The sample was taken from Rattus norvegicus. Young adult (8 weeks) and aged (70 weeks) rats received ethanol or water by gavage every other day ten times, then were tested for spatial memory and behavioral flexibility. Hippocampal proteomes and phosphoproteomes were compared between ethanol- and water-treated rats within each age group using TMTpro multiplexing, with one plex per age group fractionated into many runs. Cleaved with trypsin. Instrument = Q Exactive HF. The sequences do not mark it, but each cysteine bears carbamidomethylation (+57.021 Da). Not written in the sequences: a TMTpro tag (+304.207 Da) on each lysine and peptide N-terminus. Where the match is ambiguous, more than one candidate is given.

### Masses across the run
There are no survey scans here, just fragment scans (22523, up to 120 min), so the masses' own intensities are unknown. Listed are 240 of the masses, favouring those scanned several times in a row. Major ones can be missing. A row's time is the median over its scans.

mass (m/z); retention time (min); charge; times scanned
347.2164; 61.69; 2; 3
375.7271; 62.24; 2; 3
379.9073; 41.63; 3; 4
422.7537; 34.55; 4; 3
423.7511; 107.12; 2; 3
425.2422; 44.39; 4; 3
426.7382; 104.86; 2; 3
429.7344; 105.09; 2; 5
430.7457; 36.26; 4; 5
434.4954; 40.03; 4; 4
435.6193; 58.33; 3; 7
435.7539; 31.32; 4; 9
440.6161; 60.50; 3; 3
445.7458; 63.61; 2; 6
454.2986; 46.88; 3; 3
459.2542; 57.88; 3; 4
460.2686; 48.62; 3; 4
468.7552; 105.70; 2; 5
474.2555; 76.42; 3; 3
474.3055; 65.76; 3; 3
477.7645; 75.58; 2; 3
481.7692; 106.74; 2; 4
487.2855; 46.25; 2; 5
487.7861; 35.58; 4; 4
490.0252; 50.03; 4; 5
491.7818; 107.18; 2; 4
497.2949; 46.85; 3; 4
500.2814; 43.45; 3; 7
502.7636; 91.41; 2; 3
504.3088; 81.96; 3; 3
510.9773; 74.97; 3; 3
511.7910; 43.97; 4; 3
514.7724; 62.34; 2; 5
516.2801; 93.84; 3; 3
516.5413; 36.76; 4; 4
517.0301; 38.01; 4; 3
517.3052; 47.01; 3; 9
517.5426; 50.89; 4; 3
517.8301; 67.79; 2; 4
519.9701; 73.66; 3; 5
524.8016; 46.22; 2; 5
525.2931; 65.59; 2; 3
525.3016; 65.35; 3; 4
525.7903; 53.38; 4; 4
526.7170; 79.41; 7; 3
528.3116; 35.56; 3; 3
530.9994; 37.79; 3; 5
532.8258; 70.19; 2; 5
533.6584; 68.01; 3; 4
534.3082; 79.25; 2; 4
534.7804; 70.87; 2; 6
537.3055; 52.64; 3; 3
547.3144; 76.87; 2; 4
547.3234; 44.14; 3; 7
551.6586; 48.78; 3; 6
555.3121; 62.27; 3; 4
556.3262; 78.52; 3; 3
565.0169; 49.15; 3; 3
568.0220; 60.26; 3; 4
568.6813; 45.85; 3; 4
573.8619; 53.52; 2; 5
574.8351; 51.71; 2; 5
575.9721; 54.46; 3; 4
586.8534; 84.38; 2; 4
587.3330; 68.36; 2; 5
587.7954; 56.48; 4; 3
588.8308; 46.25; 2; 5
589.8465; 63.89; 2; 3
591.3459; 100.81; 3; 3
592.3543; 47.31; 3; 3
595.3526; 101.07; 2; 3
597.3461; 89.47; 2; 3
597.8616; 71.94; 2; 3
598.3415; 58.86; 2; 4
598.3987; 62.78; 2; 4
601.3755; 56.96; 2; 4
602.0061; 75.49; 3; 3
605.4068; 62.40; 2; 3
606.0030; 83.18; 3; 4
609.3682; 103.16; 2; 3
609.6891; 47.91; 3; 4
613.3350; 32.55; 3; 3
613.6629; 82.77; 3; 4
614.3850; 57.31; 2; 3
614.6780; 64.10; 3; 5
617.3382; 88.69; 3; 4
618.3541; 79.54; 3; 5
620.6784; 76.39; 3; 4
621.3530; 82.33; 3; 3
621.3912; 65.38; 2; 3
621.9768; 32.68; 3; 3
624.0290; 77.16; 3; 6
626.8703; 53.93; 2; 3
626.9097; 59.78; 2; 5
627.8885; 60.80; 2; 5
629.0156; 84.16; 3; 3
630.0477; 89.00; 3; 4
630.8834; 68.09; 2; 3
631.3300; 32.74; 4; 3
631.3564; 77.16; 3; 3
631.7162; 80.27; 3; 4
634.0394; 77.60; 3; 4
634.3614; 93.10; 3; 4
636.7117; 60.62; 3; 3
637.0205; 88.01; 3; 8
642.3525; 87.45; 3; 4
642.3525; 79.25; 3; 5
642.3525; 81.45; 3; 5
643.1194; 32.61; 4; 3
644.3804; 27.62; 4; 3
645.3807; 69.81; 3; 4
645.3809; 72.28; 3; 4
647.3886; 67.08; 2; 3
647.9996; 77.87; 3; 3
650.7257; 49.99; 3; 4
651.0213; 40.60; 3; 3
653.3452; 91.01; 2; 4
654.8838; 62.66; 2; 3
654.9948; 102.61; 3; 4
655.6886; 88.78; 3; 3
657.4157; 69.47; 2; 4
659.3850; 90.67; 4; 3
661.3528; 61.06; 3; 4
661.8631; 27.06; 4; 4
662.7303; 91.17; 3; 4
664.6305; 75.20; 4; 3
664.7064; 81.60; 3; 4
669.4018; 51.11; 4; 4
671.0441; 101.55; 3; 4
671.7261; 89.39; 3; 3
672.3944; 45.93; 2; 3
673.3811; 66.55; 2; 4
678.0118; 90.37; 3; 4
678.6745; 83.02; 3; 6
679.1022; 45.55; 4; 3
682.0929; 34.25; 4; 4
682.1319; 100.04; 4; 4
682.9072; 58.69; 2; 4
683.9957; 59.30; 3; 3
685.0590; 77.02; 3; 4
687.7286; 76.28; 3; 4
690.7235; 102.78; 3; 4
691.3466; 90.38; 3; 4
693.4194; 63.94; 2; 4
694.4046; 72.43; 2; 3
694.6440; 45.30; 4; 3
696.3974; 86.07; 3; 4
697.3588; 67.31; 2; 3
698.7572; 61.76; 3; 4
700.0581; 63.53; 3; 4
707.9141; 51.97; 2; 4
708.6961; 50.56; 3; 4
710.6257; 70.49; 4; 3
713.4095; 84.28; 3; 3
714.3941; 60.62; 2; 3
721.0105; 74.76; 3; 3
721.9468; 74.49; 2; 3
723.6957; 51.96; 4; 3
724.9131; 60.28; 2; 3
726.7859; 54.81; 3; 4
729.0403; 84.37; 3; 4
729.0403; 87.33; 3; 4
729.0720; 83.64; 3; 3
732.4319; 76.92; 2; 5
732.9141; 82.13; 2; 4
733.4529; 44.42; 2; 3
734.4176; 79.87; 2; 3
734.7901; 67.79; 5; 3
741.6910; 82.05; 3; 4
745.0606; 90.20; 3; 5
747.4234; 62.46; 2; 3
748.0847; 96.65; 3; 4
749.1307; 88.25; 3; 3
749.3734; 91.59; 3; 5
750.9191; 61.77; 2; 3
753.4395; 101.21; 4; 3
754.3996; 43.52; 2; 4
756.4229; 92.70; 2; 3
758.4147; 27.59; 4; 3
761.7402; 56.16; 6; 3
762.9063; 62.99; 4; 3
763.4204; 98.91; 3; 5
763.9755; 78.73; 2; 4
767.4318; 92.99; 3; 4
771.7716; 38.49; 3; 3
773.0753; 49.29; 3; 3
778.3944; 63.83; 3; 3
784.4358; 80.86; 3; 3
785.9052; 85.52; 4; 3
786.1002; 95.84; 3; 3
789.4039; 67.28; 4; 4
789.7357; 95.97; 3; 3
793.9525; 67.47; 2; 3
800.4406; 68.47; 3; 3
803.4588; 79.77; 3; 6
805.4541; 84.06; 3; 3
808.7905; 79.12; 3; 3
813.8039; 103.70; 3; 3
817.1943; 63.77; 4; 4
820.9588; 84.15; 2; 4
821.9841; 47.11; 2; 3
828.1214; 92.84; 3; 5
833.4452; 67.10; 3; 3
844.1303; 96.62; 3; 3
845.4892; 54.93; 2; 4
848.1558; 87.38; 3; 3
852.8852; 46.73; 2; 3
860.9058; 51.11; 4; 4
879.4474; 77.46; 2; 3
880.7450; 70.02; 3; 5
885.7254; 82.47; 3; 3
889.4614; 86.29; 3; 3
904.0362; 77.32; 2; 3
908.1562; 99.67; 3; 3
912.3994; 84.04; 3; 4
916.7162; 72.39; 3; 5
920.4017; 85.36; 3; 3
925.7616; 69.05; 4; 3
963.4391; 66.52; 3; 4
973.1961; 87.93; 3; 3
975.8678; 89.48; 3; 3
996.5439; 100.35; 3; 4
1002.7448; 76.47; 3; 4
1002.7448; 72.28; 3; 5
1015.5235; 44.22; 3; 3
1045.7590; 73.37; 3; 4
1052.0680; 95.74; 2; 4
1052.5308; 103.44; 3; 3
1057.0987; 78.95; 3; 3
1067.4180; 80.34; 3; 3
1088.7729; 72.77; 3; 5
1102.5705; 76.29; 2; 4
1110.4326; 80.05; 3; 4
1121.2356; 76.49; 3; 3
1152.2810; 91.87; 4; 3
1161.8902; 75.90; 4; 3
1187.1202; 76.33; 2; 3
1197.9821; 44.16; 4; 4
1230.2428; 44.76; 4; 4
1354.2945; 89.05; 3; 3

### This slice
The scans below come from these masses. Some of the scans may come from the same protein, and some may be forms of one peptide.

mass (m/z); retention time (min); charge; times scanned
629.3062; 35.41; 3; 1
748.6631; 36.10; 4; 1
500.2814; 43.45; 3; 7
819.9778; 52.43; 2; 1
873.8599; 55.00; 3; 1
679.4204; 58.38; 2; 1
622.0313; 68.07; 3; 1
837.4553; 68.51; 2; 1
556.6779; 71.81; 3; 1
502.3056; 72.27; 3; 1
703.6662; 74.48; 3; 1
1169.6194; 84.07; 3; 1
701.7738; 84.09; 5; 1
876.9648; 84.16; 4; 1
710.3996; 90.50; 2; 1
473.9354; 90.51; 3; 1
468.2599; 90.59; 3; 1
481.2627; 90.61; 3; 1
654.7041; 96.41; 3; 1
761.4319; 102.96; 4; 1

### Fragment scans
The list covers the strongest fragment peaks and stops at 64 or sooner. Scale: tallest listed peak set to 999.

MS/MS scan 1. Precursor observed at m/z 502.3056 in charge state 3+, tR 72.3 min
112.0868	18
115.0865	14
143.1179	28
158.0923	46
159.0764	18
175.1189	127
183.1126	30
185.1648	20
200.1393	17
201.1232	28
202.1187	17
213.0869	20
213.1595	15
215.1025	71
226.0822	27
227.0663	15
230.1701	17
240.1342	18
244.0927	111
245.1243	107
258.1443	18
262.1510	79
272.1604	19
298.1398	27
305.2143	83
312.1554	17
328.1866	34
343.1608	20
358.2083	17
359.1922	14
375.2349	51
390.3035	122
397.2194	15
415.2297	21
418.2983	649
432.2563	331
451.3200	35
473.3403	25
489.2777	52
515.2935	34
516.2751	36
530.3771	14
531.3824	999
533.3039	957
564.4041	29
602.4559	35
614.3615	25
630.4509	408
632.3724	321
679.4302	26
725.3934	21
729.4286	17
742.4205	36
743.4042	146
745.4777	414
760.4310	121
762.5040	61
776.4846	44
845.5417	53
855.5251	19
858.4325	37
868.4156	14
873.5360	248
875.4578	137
Fragment assignments: b(2) 531.3824 | y(5) 533.3039 | b(1) 418.2983 | b(4) 745.4777 | b(3) 630.4509 | y(4) 432.2563 | y(6) 632.3724 | b(5) 873.5360 | y(7)-NH3 743.4042 | y(8) 875.4578 | y(1) 175.1189 | a(1) 390.3035 | y(7) 760.4310 | internal DQ 244.0927 | y(2)-NH3 245.1243 | tag ion 305.2143 | y(2) 262.1510 | internal VD 215.1025 | a(5) 845.5417 | y(3) 375.2349 | y(1)-NH3 158.0923 | y(8)-NH3 858.4325 | y(5)-NH3 516.2751 | y(7)-H2O 742.4205 | a(3) 602.4559 | y(5)-H2O 515.2935 | internal LVD 328.1866 | internal VT-H2O 183.1126 | internal VT 201.1232 | y(6)-H2O 614.3615 | y(4)-NH3 415.2297 | internal VDQ 343.1608 | internal LV-CO 185.1648 | b(5)-H2O 855.5251 | internal TGI 272.1604 | imm. R-NH3 112.0868 | internal VTG 258.1443 | internal TG 159.0764 | internal VTG-H2O 240.1342 | y(3)-NH3 358.2083 | internal LV 213.1595 | internal TGIS 359.1922
Peptide: ILVDQVTGISR 0.99
Protein: ELAV-like protein 2 (Elavl2, Q8CH84)

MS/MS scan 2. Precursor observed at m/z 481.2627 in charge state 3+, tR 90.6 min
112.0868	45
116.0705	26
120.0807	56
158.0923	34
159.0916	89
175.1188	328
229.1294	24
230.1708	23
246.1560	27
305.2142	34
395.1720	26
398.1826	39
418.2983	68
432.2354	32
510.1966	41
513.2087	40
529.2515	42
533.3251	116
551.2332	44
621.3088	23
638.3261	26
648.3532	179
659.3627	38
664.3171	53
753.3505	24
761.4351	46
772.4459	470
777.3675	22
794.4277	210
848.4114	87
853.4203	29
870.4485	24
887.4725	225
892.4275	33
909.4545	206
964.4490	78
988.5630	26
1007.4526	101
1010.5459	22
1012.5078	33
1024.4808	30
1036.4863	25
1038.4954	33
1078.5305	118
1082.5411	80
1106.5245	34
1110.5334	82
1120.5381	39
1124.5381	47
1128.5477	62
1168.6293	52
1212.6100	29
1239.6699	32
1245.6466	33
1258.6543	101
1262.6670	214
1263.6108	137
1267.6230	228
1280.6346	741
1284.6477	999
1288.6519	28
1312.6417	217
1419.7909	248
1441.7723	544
Fragment assignments: p 1441.7723 | y(6) 772.4459 | y(1) 175.1188 | y(7) 909.4545 | b(2) 533.3251 | y(8)-NH3 1007.4526 | imm. W 159.0916 | b(1) 418.2983 | imm. R-NH3 112.0868 | y(4)-NH3 529.2515 | y(5) 659.3627 | tag ion 305.2142 | y(1)-NH3 158.0923 | y(7)-NH3 892.4275 | y(3) 432.2354 | y(8) 1024.4808 | y(2) 246.1560 | y(2)-NH3 229.1294 | b(6) 1010.5459
Peptide: LDDLINWAR with a sodium ion in place of a proton (+21.982 Da) (unlocalised) 0.90
Protein: NADH dehydrogenase [ubiquinone] iron-sulfur protein 7, mitochondrial (Ndufs7, F7ELE5)

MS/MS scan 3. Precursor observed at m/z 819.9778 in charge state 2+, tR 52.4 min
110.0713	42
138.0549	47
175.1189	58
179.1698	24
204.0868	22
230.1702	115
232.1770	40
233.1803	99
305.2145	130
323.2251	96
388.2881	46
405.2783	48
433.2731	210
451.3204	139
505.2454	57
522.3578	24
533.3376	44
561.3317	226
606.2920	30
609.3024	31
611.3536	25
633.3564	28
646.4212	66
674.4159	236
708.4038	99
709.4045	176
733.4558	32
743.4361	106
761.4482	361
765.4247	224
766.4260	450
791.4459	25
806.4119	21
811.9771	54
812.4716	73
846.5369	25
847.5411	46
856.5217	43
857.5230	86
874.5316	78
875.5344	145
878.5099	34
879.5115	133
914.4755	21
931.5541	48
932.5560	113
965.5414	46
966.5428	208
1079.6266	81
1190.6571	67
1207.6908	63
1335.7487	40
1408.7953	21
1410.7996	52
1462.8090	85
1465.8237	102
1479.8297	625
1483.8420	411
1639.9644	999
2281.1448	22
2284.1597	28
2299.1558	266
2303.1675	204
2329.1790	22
Fragment assignments: b(4) 761.4482 | b(3) 674.4159 | b(2) 561.3317 | y(4) 765.4247 | b(1) 433.2731 | y(1) 451.3204 | tag ion 305.2145 | b(4)-H2O 743.4361 | y(3) 708.4038 | b(5) 874.5316 | a(3) 646.4212 | b(6) 931.5541 | a(1) 405.2783 | y(6) 965.5414 | a(2) 533.3376 | b(5)-H2O 856.5217 | y(5) 878.5099 | a(4) 733.4558 | y(2) 611.3536 | a(5) 846.5369
Peptide: QQLSIGPCK 0.99
Protein: ArfGAP with GTPase domain, ankyrin repeat and PH domain 1 (Agap1, A0A8I6AWZ3)

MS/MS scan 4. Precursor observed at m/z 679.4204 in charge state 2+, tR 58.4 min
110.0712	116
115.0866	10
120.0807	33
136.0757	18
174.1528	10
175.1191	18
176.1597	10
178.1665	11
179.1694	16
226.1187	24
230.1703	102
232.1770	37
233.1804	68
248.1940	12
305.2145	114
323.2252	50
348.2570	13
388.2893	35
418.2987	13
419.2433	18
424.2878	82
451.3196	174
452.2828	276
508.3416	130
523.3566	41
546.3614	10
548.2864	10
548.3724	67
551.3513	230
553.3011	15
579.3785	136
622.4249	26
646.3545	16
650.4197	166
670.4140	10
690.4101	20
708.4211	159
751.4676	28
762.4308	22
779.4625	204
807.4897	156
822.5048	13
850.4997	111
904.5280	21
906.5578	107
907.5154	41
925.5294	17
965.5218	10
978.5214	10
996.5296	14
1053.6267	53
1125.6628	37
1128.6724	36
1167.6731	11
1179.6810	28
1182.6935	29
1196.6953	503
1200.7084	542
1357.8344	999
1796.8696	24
Fragment assignments: p 1357.8344 | b(1) 452.2828 | b(2) 551.3513 | b(4) 779.4625 | y(1) 451.3196 | b(3) 650.4197 | y(4) 708.4211 | y(5) 807.4897 | y(3) 579.3785 | y(2) 508.3416 | tag ion 305.2145 | b(5) 850.4997 | y(6) 906.5578 | a(1) 424.2878 | a(2) 523.3566 | b(6) 907.5154 | imm. F 120.0807 | a(4) 751.4676 | a(3) 622.4249 | y(4)-H2O 690.4101 | a(5) 822.5048 | p-H2O++ 670.4140
Peptide: FVVEAGK 0.99
Protein: 11-beta-hydroxysteroid dehydrogenase 1 (Hsd11b1, P16232)

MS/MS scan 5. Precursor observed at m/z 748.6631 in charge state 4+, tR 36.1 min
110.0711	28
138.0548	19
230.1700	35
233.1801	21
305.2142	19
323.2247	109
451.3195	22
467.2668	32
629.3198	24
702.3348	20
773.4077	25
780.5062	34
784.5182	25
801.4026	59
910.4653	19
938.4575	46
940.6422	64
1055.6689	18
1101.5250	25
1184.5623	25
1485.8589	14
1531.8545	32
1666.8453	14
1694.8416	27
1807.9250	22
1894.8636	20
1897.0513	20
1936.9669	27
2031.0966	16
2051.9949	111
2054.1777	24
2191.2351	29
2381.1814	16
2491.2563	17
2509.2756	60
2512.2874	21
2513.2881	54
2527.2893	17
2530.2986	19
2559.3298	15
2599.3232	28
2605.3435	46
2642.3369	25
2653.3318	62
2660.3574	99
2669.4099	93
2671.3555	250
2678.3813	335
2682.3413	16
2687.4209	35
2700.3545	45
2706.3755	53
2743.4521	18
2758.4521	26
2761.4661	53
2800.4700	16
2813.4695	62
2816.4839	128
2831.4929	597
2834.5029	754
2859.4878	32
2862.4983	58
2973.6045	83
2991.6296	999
Fragment assignments: p 2991.6296 | b(15) 2051.9949 | y(3) 940.6422 | imm. H 110.0711 | b(14) 1936.9669 | b(12) 1694.8416 | y(1) 451.3195 | b(13) 1807.9250 | tag ion 305.2142 | y(4) 1055.6689 | a(12) 1666.8453 | y(8) 1485.8589
Peptide: RGQTCVVHYTGMLEDGKK 0.90
Protein: Peptidyl-prolyl cis-trans isomerase FKBP1A (Fkbp1a, Q62658)

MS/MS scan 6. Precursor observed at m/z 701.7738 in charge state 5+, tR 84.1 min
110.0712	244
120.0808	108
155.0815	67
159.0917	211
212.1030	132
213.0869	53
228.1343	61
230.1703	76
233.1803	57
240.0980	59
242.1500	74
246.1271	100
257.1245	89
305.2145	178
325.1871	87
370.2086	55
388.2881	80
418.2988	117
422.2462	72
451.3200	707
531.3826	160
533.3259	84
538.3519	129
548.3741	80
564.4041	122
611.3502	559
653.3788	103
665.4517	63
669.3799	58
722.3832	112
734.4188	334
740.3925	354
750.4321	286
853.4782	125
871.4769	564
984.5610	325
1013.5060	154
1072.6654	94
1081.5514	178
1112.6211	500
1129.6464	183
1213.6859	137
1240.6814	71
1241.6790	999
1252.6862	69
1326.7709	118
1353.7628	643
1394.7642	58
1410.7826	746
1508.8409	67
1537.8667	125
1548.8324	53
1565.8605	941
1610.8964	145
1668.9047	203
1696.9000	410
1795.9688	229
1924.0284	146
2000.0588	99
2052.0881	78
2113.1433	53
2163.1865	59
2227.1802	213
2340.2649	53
Fragment assignments: b(10) 1410.7826 | y(1) 451.3200 | b(9) 1353.7628 | b(5) 871.4769 | y(2) 611.3502 | b(7) 1112.6211 | y(3) 740.3925 | b(4) 734.4188 | b(6) 984.5610 | imm. H 110.0712 | tag ion 305.2145 | y(5) 1013.5060 | internal GPG 212.1030 | y(4) 853.4782 | y(3)-H2O 722.3832 | internal QQ 257.1245 | internal IGPG 325.1871 | internal QI 242.1500 | b(8) 1240.6814 | internal GP 155.0815 | internal VQ 228.1343 | internal IQQ 370.2086
Peptide: GMQIHIQQIGPGMVQQIQTVCIECK 0.99
Protein: DnaJ (Hsp40) homolog, subfamily A, member 4 (Dnaja4, Q4QR73)

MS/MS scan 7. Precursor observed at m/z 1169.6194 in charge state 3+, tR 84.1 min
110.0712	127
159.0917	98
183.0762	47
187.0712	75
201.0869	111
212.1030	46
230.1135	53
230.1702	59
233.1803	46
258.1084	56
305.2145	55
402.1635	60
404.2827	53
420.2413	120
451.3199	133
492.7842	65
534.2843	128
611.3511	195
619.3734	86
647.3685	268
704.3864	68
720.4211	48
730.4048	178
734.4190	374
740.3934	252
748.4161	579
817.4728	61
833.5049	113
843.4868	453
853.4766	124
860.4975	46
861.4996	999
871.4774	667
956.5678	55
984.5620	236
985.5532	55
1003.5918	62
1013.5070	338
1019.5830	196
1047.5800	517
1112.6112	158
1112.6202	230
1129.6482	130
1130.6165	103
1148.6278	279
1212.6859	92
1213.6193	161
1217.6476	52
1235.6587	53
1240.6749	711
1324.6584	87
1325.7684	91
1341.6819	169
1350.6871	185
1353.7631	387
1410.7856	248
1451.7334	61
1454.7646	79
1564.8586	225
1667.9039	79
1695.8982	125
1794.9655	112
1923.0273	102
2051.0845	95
Fragment assignments: b(8) 1240.6749 | b(5) 871.4774 | a(5) 843.4868 | b(9) 1353.7631 | b(4) 734.4190 | y(5) 1013.5070 | y(3) 740.3934 | b(10) 1410.7856 | b(6) 984.5620 | b(7) 1112.6202 | b(12) 1564.8586 | y(2) 611.3511 | y(8) 1341.6819 | y(7) 1213.6193 | y(1) 451.3199 | imm. H 110.0712 | b(13) 1695.8982 | y(4) 853.4766 | b(14) 1794.9655 | b(15) 1923.0273 | b(16) 2051.0845 | a(8) 1212.6859 | a(9) 1325.7684 | y(8)-NH3 1324.6584 | y(9) 1454.7646 | a(13) 1667.9039 | b(6)++ 492.7842 | a(6) 956.5678 | tag ion 305.2145 | internal QT 230.1135 | internal GPG 212.1030
Peptide: GMQIHIQQIGPGMVQQIQTVCIECK as its M+2 isotope 0.99
Protein: DnaJ (Hsp40) homolog, subfamily A, member 4 (Dnaja4, Q4QR73)

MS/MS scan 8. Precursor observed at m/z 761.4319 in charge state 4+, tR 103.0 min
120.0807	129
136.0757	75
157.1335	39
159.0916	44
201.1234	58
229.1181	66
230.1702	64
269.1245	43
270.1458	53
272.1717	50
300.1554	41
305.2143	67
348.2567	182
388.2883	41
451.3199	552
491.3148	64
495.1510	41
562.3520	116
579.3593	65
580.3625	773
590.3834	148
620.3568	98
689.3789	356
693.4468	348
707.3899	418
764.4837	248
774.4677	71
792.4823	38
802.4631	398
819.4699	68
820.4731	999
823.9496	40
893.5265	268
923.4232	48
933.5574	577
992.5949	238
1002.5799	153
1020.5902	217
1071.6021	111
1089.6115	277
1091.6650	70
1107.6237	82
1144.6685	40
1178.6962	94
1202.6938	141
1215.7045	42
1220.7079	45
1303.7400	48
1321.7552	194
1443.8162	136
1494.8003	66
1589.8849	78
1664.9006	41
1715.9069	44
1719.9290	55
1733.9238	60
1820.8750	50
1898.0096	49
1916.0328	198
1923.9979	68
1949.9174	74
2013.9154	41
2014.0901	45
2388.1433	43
Fragment assignments: b(5) 820.4731 | y(2) 580.3625 | b(6) 933.5574 | y(1) 451.3199 | b(4) 707.3899 | b(5)-H2O 802.4631 | b(4)-H2O 689.3789 | y(3) 693.4468 | b(8)-H2O 1089.6115 | y(5) 893.5265 | y(4) 764.4837 | y(6) 992.5949 | b(7) 1020.5902 | b(10) 1321.7552 | b(7)-H2O 1002.5799 | b(9)-H2O 1202.6938 | y(2)-H2O 562.3520 | b(3) 620.3568 | y(8) 1178.6962 | b(8) 1107.6237 | b(13)-H2O 1589.8849 | y(7) 1091.6650 | tag ion 305.2143 | internal VE 229.1181 | b(15)-H2O 1733.9238 | internal SL 201.1234 | b(10)-H2O 1303.7400 | b(9) 1220.7079 | internal VEA 300.1554 | b(14) 1664.9006 | a(5) 792.4823
Peptide: DSLSLISSLTGTQGSLSVVEAIEK 0.99
Protein: Microtubule-actin crosslinking factor 1 (Macf1, M9MMM9)

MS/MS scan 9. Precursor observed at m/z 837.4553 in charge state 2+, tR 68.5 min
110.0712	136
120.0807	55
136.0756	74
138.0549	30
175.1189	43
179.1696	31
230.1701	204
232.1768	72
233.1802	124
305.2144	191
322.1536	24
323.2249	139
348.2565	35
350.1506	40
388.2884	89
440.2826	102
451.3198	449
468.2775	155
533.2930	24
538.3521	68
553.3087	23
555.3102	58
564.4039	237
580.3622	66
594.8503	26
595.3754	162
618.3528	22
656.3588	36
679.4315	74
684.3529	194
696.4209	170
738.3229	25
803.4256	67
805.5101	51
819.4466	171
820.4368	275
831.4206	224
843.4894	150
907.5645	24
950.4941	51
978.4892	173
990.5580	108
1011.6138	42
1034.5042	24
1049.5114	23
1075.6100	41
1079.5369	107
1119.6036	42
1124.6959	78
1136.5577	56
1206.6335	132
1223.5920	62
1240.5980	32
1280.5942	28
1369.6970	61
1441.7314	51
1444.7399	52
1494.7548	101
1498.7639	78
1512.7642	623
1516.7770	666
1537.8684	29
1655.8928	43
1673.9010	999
Fragment assignments: p 1673.9010 | y(1) 451.3198 | b(4) 831.4206 | b(3) 684.3529 | tag ion 305.2144 | b(5) 978.4892 | y(4) 696.4209 | y(3) 595.3754 | b(1) 468.2775 | y(5) 843.4894 | y(8) 1206.6335 | y(6) 990.5580 | b(6) 1079.5369 | a(1) 440.2826 | imm. Y 136.0756 | y(2) 538.3521 | a(4) 803.4256 | b(8) 1223.5920 | b(2) 555.3102 | b(7) 1136.5577 | imm. F 120.0807 | a(5) 950.4941 | y(7) 1119.6036 | a(3) 656.3588
Peptide: YSEFFTGSK 0.99
Protein: 45 kDa calcium-binding protein (Sdf4, Q91ZS3)

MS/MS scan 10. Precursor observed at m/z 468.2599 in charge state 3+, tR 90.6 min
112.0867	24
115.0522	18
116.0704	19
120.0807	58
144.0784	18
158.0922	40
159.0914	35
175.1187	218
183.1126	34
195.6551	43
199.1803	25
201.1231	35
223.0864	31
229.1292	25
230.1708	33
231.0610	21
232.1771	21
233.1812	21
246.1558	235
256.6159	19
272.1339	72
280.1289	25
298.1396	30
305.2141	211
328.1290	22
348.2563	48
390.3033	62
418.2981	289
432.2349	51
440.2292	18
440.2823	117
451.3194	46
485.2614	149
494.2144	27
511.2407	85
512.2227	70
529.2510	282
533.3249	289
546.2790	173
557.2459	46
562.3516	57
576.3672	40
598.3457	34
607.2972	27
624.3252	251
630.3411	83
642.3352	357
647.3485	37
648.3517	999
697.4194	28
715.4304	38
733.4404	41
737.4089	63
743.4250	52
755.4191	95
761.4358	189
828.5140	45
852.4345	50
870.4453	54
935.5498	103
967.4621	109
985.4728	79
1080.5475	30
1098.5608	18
Compared with scan 2, this peptide measures about 39.01 Da lighter. Shared peaks include scan 2's b(1), b(2), y(1), y(2) and y(3). Moved by the same mass: that scan's y(7) to 870.4453, y(8) to 985.4728.
Fragment assignments: b(3) 648.3517 | y(5) 642.3352 | b(1) 418.2981 | b(2) 533.3249 | y(4) 529.2510 | y(2) 246.1558 | y(1) 175.1187 | tag ion 305.2141 | b(4) 761.4358 | y(8)-H2O 967.4621 | y(6) 755.4191 | y(4)-H2O 511.2407 | b(3)-H2O 630.3411 | y(8) 985.4728 | y(4)-NH3 512.2227 | a(1) 390.3033 | y(7) 870.4453 | b(4)-H2O 743.4250 | y(3) 432.2349 | y(7)-H2O 852.4345 | a(4) 733.4404 | y(1)-NH3 158.0922 | imm. W 159.0914 | y(2)-NH3 229.1292 | imm. R-NH3 112.0867 | internal DD 231.0610 | y(4)-NH3++ 256.6159
Peptide: LDDLIN(-nh3)WAR 0.75
Protein: NADH dehydrogenase [ubiquinone] iron-sulfur protein 7, mitochondrial (Ndufs7, F7ELE5), if the peptide is right

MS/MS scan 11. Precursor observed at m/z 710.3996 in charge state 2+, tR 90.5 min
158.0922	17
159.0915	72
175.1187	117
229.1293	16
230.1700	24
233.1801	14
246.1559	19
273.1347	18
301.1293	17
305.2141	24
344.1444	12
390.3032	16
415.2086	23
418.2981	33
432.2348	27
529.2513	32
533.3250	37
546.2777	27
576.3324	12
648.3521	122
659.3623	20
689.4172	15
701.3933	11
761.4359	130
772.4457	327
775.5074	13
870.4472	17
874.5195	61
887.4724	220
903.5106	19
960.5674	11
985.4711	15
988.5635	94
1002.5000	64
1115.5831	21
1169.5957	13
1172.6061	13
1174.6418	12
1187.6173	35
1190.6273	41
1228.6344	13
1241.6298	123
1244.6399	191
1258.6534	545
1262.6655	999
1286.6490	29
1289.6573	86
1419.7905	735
Relative to scan 2, this peptide measures about 21.98 Da lighter. Shared peaks include scan 2's b(1), b(2), y(1), y(2), y(3), y(5) and y(6). Shifted by that mass: scan 2's b(6) to 988.5635, y(7) to 887.4724, y(8) to 1002.5000.
Fragment assignments: p 1419.7905 | y(6) 772.4457 | y(7) 887.4724 | b(4) 761.4359 | b(3) 648.3521 | y(1) 175.1187 | b(6) 988.5635 | imm. W 159.0915 | y(8) 1002.5000 | b(5) 874.5195 | b(2) 533.3250 | b(1) 418.2981 | y(4)-NH3 529.2513 | y(4) 546.2777 | y(3) 432.2348 | tag ion 305.2141 | y(3)-NH3 415.2086 | y(5) 659.3623 | y(2) 246.1559 | y(1)-NH3 158.0922 | y(7)-NH3 870.4472 | a(1) 390.3032 | y(2)-NH3 229.1293 | y(8)-NH3 985.4711 | b(7) 1174.6418 | internal DDL 344.1444 | p-H2O++ 701.3933 | a(6) 960.5674
Peptide: LDDLINWAR 0.99
Protein: NADH dehydrogenase [ubiquinone] iron-sulfur protein 7, mitochondrial (Ndufs7, F7ELE5)

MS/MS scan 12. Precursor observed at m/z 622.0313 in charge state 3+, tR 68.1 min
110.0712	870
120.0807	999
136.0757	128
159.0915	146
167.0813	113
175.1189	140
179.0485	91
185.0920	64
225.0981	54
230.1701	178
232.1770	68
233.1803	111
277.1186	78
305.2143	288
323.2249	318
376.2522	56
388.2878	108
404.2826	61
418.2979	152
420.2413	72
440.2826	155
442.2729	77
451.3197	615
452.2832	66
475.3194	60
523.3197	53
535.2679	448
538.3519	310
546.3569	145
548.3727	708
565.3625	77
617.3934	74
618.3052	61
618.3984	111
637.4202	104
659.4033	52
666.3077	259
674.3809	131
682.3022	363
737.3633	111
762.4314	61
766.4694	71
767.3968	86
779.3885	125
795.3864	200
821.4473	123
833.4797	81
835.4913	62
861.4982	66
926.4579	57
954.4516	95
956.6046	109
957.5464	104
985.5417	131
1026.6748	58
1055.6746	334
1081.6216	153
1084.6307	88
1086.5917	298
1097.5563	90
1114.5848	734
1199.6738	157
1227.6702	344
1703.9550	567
Fragment assignments: imm. F 120.0807 | b(6) 1114.5848 | y(1) 451.3197 | b(7) 1227.6702 | y(2) 538.3519 | a(6) 1086.5917 | tag ion 305.2143 | a(7) 1199.6738 | b(3)-NH3 674.3809 | b(5) 985.5417 | b(4)-NH3 821.4473 | a(5) 957.5464 | y(3) 637.4202 | b(6)-NH3 1097.5563
Peptide: RTEFFELVSK 0.99
Protein: Dual 3',5'-cyclic-AMP and -GMP phosphodiesterase 11A (Pde11a, Q8VID6)

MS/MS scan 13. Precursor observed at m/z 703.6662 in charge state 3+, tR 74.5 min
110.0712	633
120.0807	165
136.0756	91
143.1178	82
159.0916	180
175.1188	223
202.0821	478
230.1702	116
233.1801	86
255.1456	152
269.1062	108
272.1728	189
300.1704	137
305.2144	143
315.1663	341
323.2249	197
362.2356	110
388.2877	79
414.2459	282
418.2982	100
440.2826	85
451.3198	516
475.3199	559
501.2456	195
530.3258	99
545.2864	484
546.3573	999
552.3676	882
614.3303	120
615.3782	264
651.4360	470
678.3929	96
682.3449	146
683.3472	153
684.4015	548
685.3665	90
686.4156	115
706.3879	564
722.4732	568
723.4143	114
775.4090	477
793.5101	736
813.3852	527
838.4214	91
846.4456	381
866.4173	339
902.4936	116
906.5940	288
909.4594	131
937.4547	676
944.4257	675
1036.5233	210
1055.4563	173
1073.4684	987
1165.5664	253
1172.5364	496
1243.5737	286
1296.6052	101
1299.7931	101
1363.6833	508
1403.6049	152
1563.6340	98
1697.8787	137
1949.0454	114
Fragment assignments: b(3) 546.3573 | y(9) 1073.4684 | b(6) 937.4547 | y(8) 944.4257 | imm. H 110.0712 | b(4) 706.3879 | b(2) 475.3199 | y(7) 813.3852 | y(10) 1172.5364 | y(5) 545.2864 | b(5) 866.4173 | y(11) 1243.5737 | y(4) 414.2459 | b(8) 1165.5664 | y(1) 175.1188 | b(7) 1036.5233 | y(2) 272.1728 | y(9)-H2O 1055.4563 | y(2)-NH3 255.1456 | y(12) 1403.6049 | y(6) 682.3449 | tag ion 305.2144 | a(6) 909.4594 | b(1) 362.2356 | internal MH 269.1062 | b(9) 1296.6052 | y(13) 1563.6340 | a(4) 678.3929 | a(5) 838.4214
Peptide: GLACCAVEMMHMAAPR 0.99
Protein: NADH dehydrogenase [ubiquinone] iron-sulfur protein 7, mitochondrial (Ndufs7, F7ELE5)

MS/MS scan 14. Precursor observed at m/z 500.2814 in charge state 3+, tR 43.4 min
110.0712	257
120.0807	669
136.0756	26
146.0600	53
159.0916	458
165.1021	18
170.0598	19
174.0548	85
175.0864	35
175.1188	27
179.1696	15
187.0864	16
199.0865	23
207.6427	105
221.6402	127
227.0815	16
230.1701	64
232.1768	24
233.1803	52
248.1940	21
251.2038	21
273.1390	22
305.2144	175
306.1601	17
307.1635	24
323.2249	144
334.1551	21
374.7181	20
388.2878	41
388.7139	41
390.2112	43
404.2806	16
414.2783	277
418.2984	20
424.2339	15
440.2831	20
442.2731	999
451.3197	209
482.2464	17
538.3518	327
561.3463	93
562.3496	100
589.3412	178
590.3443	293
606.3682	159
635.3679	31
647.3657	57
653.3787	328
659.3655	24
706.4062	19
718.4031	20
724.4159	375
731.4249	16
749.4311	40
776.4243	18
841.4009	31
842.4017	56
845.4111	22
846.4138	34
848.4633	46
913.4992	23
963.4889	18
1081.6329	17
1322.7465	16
Fragment assignments: b(1) 442.2731 | imm. F 120.0807 | imm. W 159.0916 | y(4) 724.4159 | y(3) 653.3787 | y(2) 538.3518 | a(1) 414.2783 | imm. H 110.0712 | y(1) 451.3197 | b(2) 589.3412 | tag ion 305.2144 | b(1)++ 221.6402 | a(2) 561.3463 | y(3)-H2O 635.3679 | internal FW 334.1551 | y(4)-H2O 706.4062 | internal FW-CO 306.1601
Peptide: HFWADSK 0.99
Protein: Cytochrome b5 type B (Cyb5b, P04166)

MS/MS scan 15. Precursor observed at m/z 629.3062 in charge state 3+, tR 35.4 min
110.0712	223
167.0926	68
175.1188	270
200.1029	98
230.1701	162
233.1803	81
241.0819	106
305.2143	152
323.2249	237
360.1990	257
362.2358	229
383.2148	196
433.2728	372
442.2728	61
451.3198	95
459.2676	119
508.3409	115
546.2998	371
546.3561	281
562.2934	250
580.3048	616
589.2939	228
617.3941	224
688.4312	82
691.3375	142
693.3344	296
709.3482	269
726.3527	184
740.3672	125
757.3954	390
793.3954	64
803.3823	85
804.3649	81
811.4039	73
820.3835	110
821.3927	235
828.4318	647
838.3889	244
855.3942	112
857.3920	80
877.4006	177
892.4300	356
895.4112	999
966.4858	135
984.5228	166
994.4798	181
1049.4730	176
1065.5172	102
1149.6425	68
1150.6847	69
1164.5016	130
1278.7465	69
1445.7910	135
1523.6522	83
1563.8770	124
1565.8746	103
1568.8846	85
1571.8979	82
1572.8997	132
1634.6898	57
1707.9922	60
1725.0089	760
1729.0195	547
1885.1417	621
Fragment assignments: b(5) 895.4112 | y(8)-CH4SO 828.4318 | b(2) 580.3048 | y(7)-CH4SO 757.3954 | y(5) 546.2998 | y(8) 892.4300 | y(6) 693.3344 | y(1) 175.1188 | b(3) 709.3482 | y(3) 360.1990 | b(2)-H2O 562.2934 | b(4) 838.3889 | y(7) 821.3927 | b(1) 362.2358 | b(6) 994.4798 | b(5)-H2O 877.4006 | y(10)-CH4SO 984.5228 | tag ion 305.2143 | b(3)-H2O 691.3375 | a(6) 966.4858 | y(4) 459.2676 | b(4)-H2O 820.3835 | b(7) 1065.5172 | internal AQ 200.1029 | y(7)-H2O 803.3823 | y(7)-NH3 804.3649
Peptide: GW(diox)EEGVAQM(ox)SVGQR 0.90
Protein: Peptidyl-prolyl cis-trans isomerase FKBP1A (Fkbp1a, Q62658)

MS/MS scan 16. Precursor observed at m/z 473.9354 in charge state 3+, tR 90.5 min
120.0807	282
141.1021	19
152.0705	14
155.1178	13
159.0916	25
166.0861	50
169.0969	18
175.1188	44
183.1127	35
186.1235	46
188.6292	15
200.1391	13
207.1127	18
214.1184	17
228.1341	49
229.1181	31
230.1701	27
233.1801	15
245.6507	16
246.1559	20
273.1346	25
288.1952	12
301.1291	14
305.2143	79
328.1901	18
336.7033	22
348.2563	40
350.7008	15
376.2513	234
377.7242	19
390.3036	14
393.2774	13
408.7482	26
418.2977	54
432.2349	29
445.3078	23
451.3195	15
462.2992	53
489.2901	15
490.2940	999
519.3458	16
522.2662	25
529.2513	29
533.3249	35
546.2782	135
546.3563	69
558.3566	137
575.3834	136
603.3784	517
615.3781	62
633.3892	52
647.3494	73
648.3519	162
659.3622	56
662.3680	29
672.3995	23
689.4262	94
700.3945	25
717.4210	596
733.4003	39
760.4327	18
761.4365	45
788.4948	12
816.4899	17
The same neutral mass as scan 11, in a different charge state and at about the same time. Recurring here: scan 11's b(2), b(3), b(4), y(1), y(2), y(3), y(4) and y(5).
Fragment assignments: b(3) 648.3519 | y(4) 546.2782 | tag ion 305.2143 | y(5) 659.3622 | b(1) 418.2977 | b(4) 761.4365 | y(1) 175.1188 | b(2) 533.3249 | y(3) 432.2349 | y(4)-NH3 529.2513 | imm. W 159.0916 | y(2) 246.1559 | a(1) 390.3036
Peptide: LDDLINWAR 0.90
Protein: NADH dehydrogenase [ubiquinone] iron-sulfur protein 7, mitochondrial (Ndufs7, F7ELE5)

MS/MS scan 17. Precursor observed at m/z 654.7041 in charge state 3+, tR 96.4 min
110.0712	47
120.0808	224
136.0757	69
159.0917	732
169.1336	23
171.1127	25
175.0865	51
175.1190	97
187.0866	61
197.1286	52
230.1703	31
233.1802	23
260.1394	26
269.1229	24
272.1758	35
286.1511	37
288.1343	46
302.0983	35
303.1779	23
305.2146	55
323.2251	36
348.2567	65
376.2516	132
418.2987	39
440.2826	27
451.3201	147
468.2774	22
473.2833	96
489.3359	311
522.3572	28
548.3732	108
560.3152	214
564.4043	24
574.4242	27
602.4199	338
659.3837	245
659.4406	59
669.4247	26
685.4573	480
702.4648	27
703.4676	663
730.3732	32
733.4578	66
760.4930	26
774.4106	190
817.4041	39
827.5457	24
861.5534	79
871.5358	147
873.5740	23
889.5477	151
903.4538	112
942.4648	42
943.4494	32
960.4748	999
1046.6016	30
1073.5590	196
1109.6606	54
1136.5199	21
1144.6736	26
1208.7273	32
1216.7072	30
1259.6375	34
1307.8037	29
Fragment assignments: y(9) 960.4748 | imm. W 159.0917 | b(4) 703.4676 | b(4)-H2O 685.4573 | b(3) 602.4199 | b(2) 489.3359 | y(6) 659.3837 | y(5) 560.3152 | y(10) 1073.5590 | y(7) 774.4106 | b(5) 889.5477 | b(5)-H2O 871.5358 | b(1) 376.2516 | y(8) 903.4538 | y(1) 175.1190 | y(4) 473.2833 | a(5) 861.5534 | a(1) 348.2567 | tag ion 305.2146 | internal TW 288.1343 | y(9)-H2O 942.4648 | y(2)-NH3 286.1511 | internal GED 302.0983 | y(11) 1259.6375 | y(9)-NH3 943.4494 | a(3) 574.4242 | internal TW-CO 260.1394 | internal IG 171.1127 | y(2) 303.1779
Peptide: ALITWIGEDVSGLQR 0.99
Protein: Coactosin-like protein (Cotl1, B0BNA5)

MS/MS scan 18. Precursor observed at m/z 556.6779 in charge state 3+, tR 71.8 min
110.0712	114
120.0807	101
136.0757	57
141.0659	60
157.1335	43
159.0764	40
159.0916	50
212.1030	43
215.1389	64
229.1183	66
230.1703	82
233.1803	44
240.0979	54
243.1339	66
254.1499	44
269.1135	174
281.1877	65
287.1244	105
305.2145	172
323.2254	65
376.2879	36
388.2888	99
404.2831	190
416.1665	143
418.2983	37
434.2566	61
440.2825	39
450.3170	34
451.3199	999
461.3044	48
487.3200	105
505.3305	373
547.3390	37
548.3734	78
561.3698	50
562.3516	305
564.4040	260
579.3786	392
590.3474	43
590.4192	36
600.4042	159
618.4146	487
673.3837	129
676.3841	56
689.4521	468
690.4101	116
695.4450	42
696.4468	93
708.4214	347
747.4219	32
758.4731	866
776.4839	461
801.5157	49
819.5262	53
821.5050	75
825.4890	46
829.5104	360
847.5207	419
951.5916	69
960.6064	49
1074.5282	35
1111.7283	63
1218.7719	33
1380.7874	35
Fragment assignments: y(1) 451.3199 | b(5)-H2O 758.4731 | b(3) 618.4146 | b(4) 689.4521 | b(5) 776.4839 | b(6) 847.5207 | y(2) 579.3786 | b(2) 505.3305 | b(6)-H2O 829.5104 | y(3) 708.4214 | y(2)-NH3 562.3516 | b(1) 404.2831 | tag ion 305.2145 | b(3)-H2O 600.4042 | y(3)-H2O 690.4101 | b(2)-H2O 487.3200 | y(4) 821.5050 | internal LE 243.1339 | internal TL 215.1389 | internal AS-H2O 141.0659 | a(6) 819.5262 | y(2)-H2O 561.3698 | b(7) 960.6064 | internal AS 159.0764 | a(3) 590.4192 | a(1) 376.2879
Peptide: VTLASALEQK 0.99
Protein: Microtubule-actin crosslinking factor 1 (Macf1, M9MMM9)

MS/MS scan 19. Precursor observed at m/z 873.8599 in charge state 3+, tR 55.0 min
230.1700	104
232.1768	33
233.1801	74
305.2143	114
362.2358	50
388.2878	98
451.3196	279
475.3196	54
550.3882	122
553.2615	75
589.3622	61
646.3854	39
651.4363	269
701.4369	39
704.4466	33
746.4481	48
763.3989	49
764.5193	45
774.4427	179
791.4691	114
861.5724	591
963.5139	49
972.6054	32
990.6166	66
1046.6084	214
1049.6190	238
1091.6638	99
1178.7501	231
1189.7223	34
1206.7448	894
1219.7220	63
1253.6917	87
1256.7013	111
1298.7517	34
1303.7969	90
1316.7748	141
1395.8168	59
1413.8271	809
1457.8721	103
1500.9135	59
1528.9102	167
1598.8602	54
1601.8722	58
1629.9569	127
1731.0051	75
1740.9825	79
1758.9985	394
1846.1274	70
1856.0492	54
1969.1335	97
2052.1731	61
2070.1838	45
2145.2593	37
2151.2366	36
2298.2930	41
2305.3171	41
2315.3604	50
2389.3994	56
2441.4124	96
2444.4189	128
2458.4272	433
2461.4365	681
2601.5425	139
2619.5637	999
Fragment assignments: p 2619.5637 | b(6) 1206.7448 | y(11) 1413.8271 | y(5) 861.5724 | b(12) 1758.9985 | y(1) 451.3196 | y(3) 651.4363 | a(6) 1178.7501 | b(5) 774.4427 | b(10) 1528.9102 | y(10) 1316.7748 | b(11) 1629.9569 | y(2) 550.3882 | tag ion 305.2143 | b(9) 1457.8721 | y(7) 1091.6638 | b(14) 1969.1335 | b(7) 1303.7969 | b(12)-H2O 1740.9825 | a(12) 1731.0051 | internal PPGATE 553.2615 | y(12) 1846.1274 | y(6) 990.6166 | y(9) 1219.7220 | b(15)-H2O 2052.1731 | b(3) 589.3622 | y(11)-H2O 1395.8168 | a(10) 1500.9135 | b(13) 1856.0492 | b(2) 475.3196 | b(1) 362.2358 | a(5) 746.4481 | b(15) 2070.1838 | y(4) 764.5193 | b(4) 646.3854 | y(15) 2145.2593 | b(16)-H2O 2151.2366 | b(6)-NH3 1189.7223 | y(6)-H2O 972.6054
Peptide: GLNGQKPPGATEPITVK 0.99
Protein: ELAV-like protein 2 (Elavl2, Q8CH84)

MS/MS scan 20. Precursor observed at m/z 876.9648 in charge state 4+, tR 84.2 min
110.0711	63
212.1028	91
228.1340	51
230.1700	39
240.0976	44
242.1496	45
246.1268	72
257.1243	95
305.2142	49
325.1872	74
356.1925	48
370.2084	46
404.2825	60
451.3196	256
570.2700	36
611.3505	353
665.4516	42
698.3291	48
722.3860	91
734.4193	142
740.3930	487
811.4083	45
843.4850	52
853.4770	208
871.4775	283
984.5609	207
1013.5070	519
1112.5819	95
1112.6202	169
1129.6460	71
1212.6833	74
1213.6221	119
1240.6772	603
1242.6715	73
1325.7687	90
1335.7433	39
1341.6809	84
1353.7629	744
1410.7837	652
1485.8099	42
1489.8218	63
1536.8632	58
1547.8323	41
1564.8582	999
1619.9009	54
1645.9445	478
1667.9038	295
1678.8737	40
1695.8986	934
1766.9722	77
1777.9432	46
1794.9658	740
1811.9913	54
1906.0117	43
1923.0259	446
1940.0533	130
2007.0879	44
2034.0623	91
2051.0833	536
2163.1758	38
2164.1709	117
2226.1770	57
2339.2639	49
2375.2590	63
The same neutral mass as scan 6, at another charge and at about the same time. The peaks in common include that scan's b(8), b(9), b(10), y(1), y(2), y(3), y(4) and y(5).
Fragment assignments: b(12) 1564.8582 | b(13) 1695.8986 | b(9) 1353.7629 | b(14) 1794.9658 | b(10) 1410.7837 | b(8) 1240.6772 | b(16) 2051.0833 | y(5) 1013.5070 | y(3) 740.3930 | b(15) 1923.0259 | y(2) 611.3505 | a(13) 1667.9038 | b(5) 871.4775 | y(1) 451.3196 | y(4) 853.4770 | b(6) 984.5609 | b(7) 1112.6202 | b(4) 734.4193 | y(7) 1213.6221 | b(17) 2164.1709 | y(6) 1112.5819 | internal QQ 257.1243 | y(3)-H2O 722.3860 | b(16)-NH3 2034.0623 | internal GPG 212.1028 | a(9) 1325.7687 | y(8) 1341.6809 | a(14) 1766.9722 | a(8) 1212.6833 | internal IGPG 325.1872 | imm. H 110.0711 | b(11)-H2O 1489.8218 | b(19)-H2O 2375.2590 | a(12) 1536.8632 | a(5) 843.4850 | internal VQ 228.1340 | tag ion 305.2142 | internal VQQ 356.1925 | b(14)-NH3 1777.9432 | internal IQQ 370.2084 | internal QI 242.1496 | b(15)-NH3 1906.0117 | b(12)-NH3 1547.8323 | b(13)-NH3 1678.8737 | b(9)-H2O 1335.7433
Peptide: GMQIHIQQIGPGMVQQIQTVCIECK 0.99
Protein: DnaJ (Hsp40) homolog, subfamily A, member 4 (Dnaja4, Q4QR73)

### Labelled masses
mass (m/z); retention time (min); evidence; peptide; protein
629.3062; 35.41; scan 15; GW(diox)EEGVAQM(ox)SVGQR; Fkbp1a
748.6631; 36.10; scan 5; RGQTCVVHYTGMLEDGKK; Fkbp1a
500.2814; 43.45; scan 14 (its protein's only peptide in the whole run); HFWADSK; Cyb5b (rests on one peptide)
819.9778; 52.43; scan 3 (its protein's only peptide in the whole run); QQLSIGPCK; Agap1 (rests on one peptide)
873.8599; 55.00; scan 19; GLNGQKPPGATEPITVK; Elavl2
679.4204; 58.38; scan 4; FVVEAGK; Hsd11b1
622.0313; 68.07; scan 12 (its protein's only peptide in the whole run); RTEFFELVSK; Pde11a (rests on one peptide)
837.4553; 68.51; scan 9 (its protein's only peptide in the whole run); YSEFFTGSK; Sdf4 (rests on one peptide)
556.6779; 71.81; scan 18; VTLASALEQK; Macf1
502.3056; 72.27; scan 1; ILVDQVTGISR; Elavl2
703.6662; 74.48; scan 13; GLACCAVEMMHMAAPR; Ndufs7
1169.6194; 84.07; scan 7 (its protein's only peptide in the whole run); GMQIHIQQIGPGMVQQIQTVCIECK as its M+2 isotope; Dnaja4 (rests on one peptide)
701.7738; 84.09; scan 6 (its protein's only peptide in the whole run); GMQIHIQQIGPGMVQQIQTVCIECK; Dnaja4 (rests on one peptide)
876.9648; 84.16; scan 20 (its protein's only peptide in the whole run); GMQIHIQQIGPGMVQQIQTVCIECK; Dnaja4 (rests on one peptide)
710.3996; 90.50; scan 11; LDDLINWAR; Ndufs7
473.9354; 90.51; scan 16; LDDLINWAR; Ndufs7
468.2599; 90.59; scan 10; LDDLIN(-nh3)WAR (uncertain); Ndufs7, if the peptide is right
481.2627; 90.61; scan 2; LDDLINWAR + a sodium ion in place of a proton (+21.982 Da) (site open); Ndufs7
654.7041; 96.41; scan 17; ALITWIGEDVSGLQR; Cotl1
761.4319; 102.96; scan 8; DSLSLISSLTGTQGSLSVVEAIEK; Macf1

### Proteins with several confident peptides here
- Scans 1 and 19: 2 peptides of ELAV-like protein 2 (Elavl2, Q8CH84). These scans cover residues 156-166 and 185-201 of its 359 residues.
- Scans 2, 11, 13 and 16: 2 peptides of NADH dehydrogenase [ubiquinone] iron-sulfur protein 7, mitochondrial (Ndufs7, F7ELE5). These scans cover residues 125-133 and 143-158 of its 271 residues. Scan 10 may belong here too.
- Scans 5 and 15: 2 peptides of Peptidyl-prolyl cis-trans isomerase FKBP1A (Fkbp1a, Q62658). These scans cover residues 19-36 and 59-72 of its 108 residues.
- Scans 8 and 18: 2 peptides of Microtubule-actin crosslinking factor 1 (Macf1, M9MMM9). These scans cover residues 1654-1677 and 2723-2732 of its 7491 residues.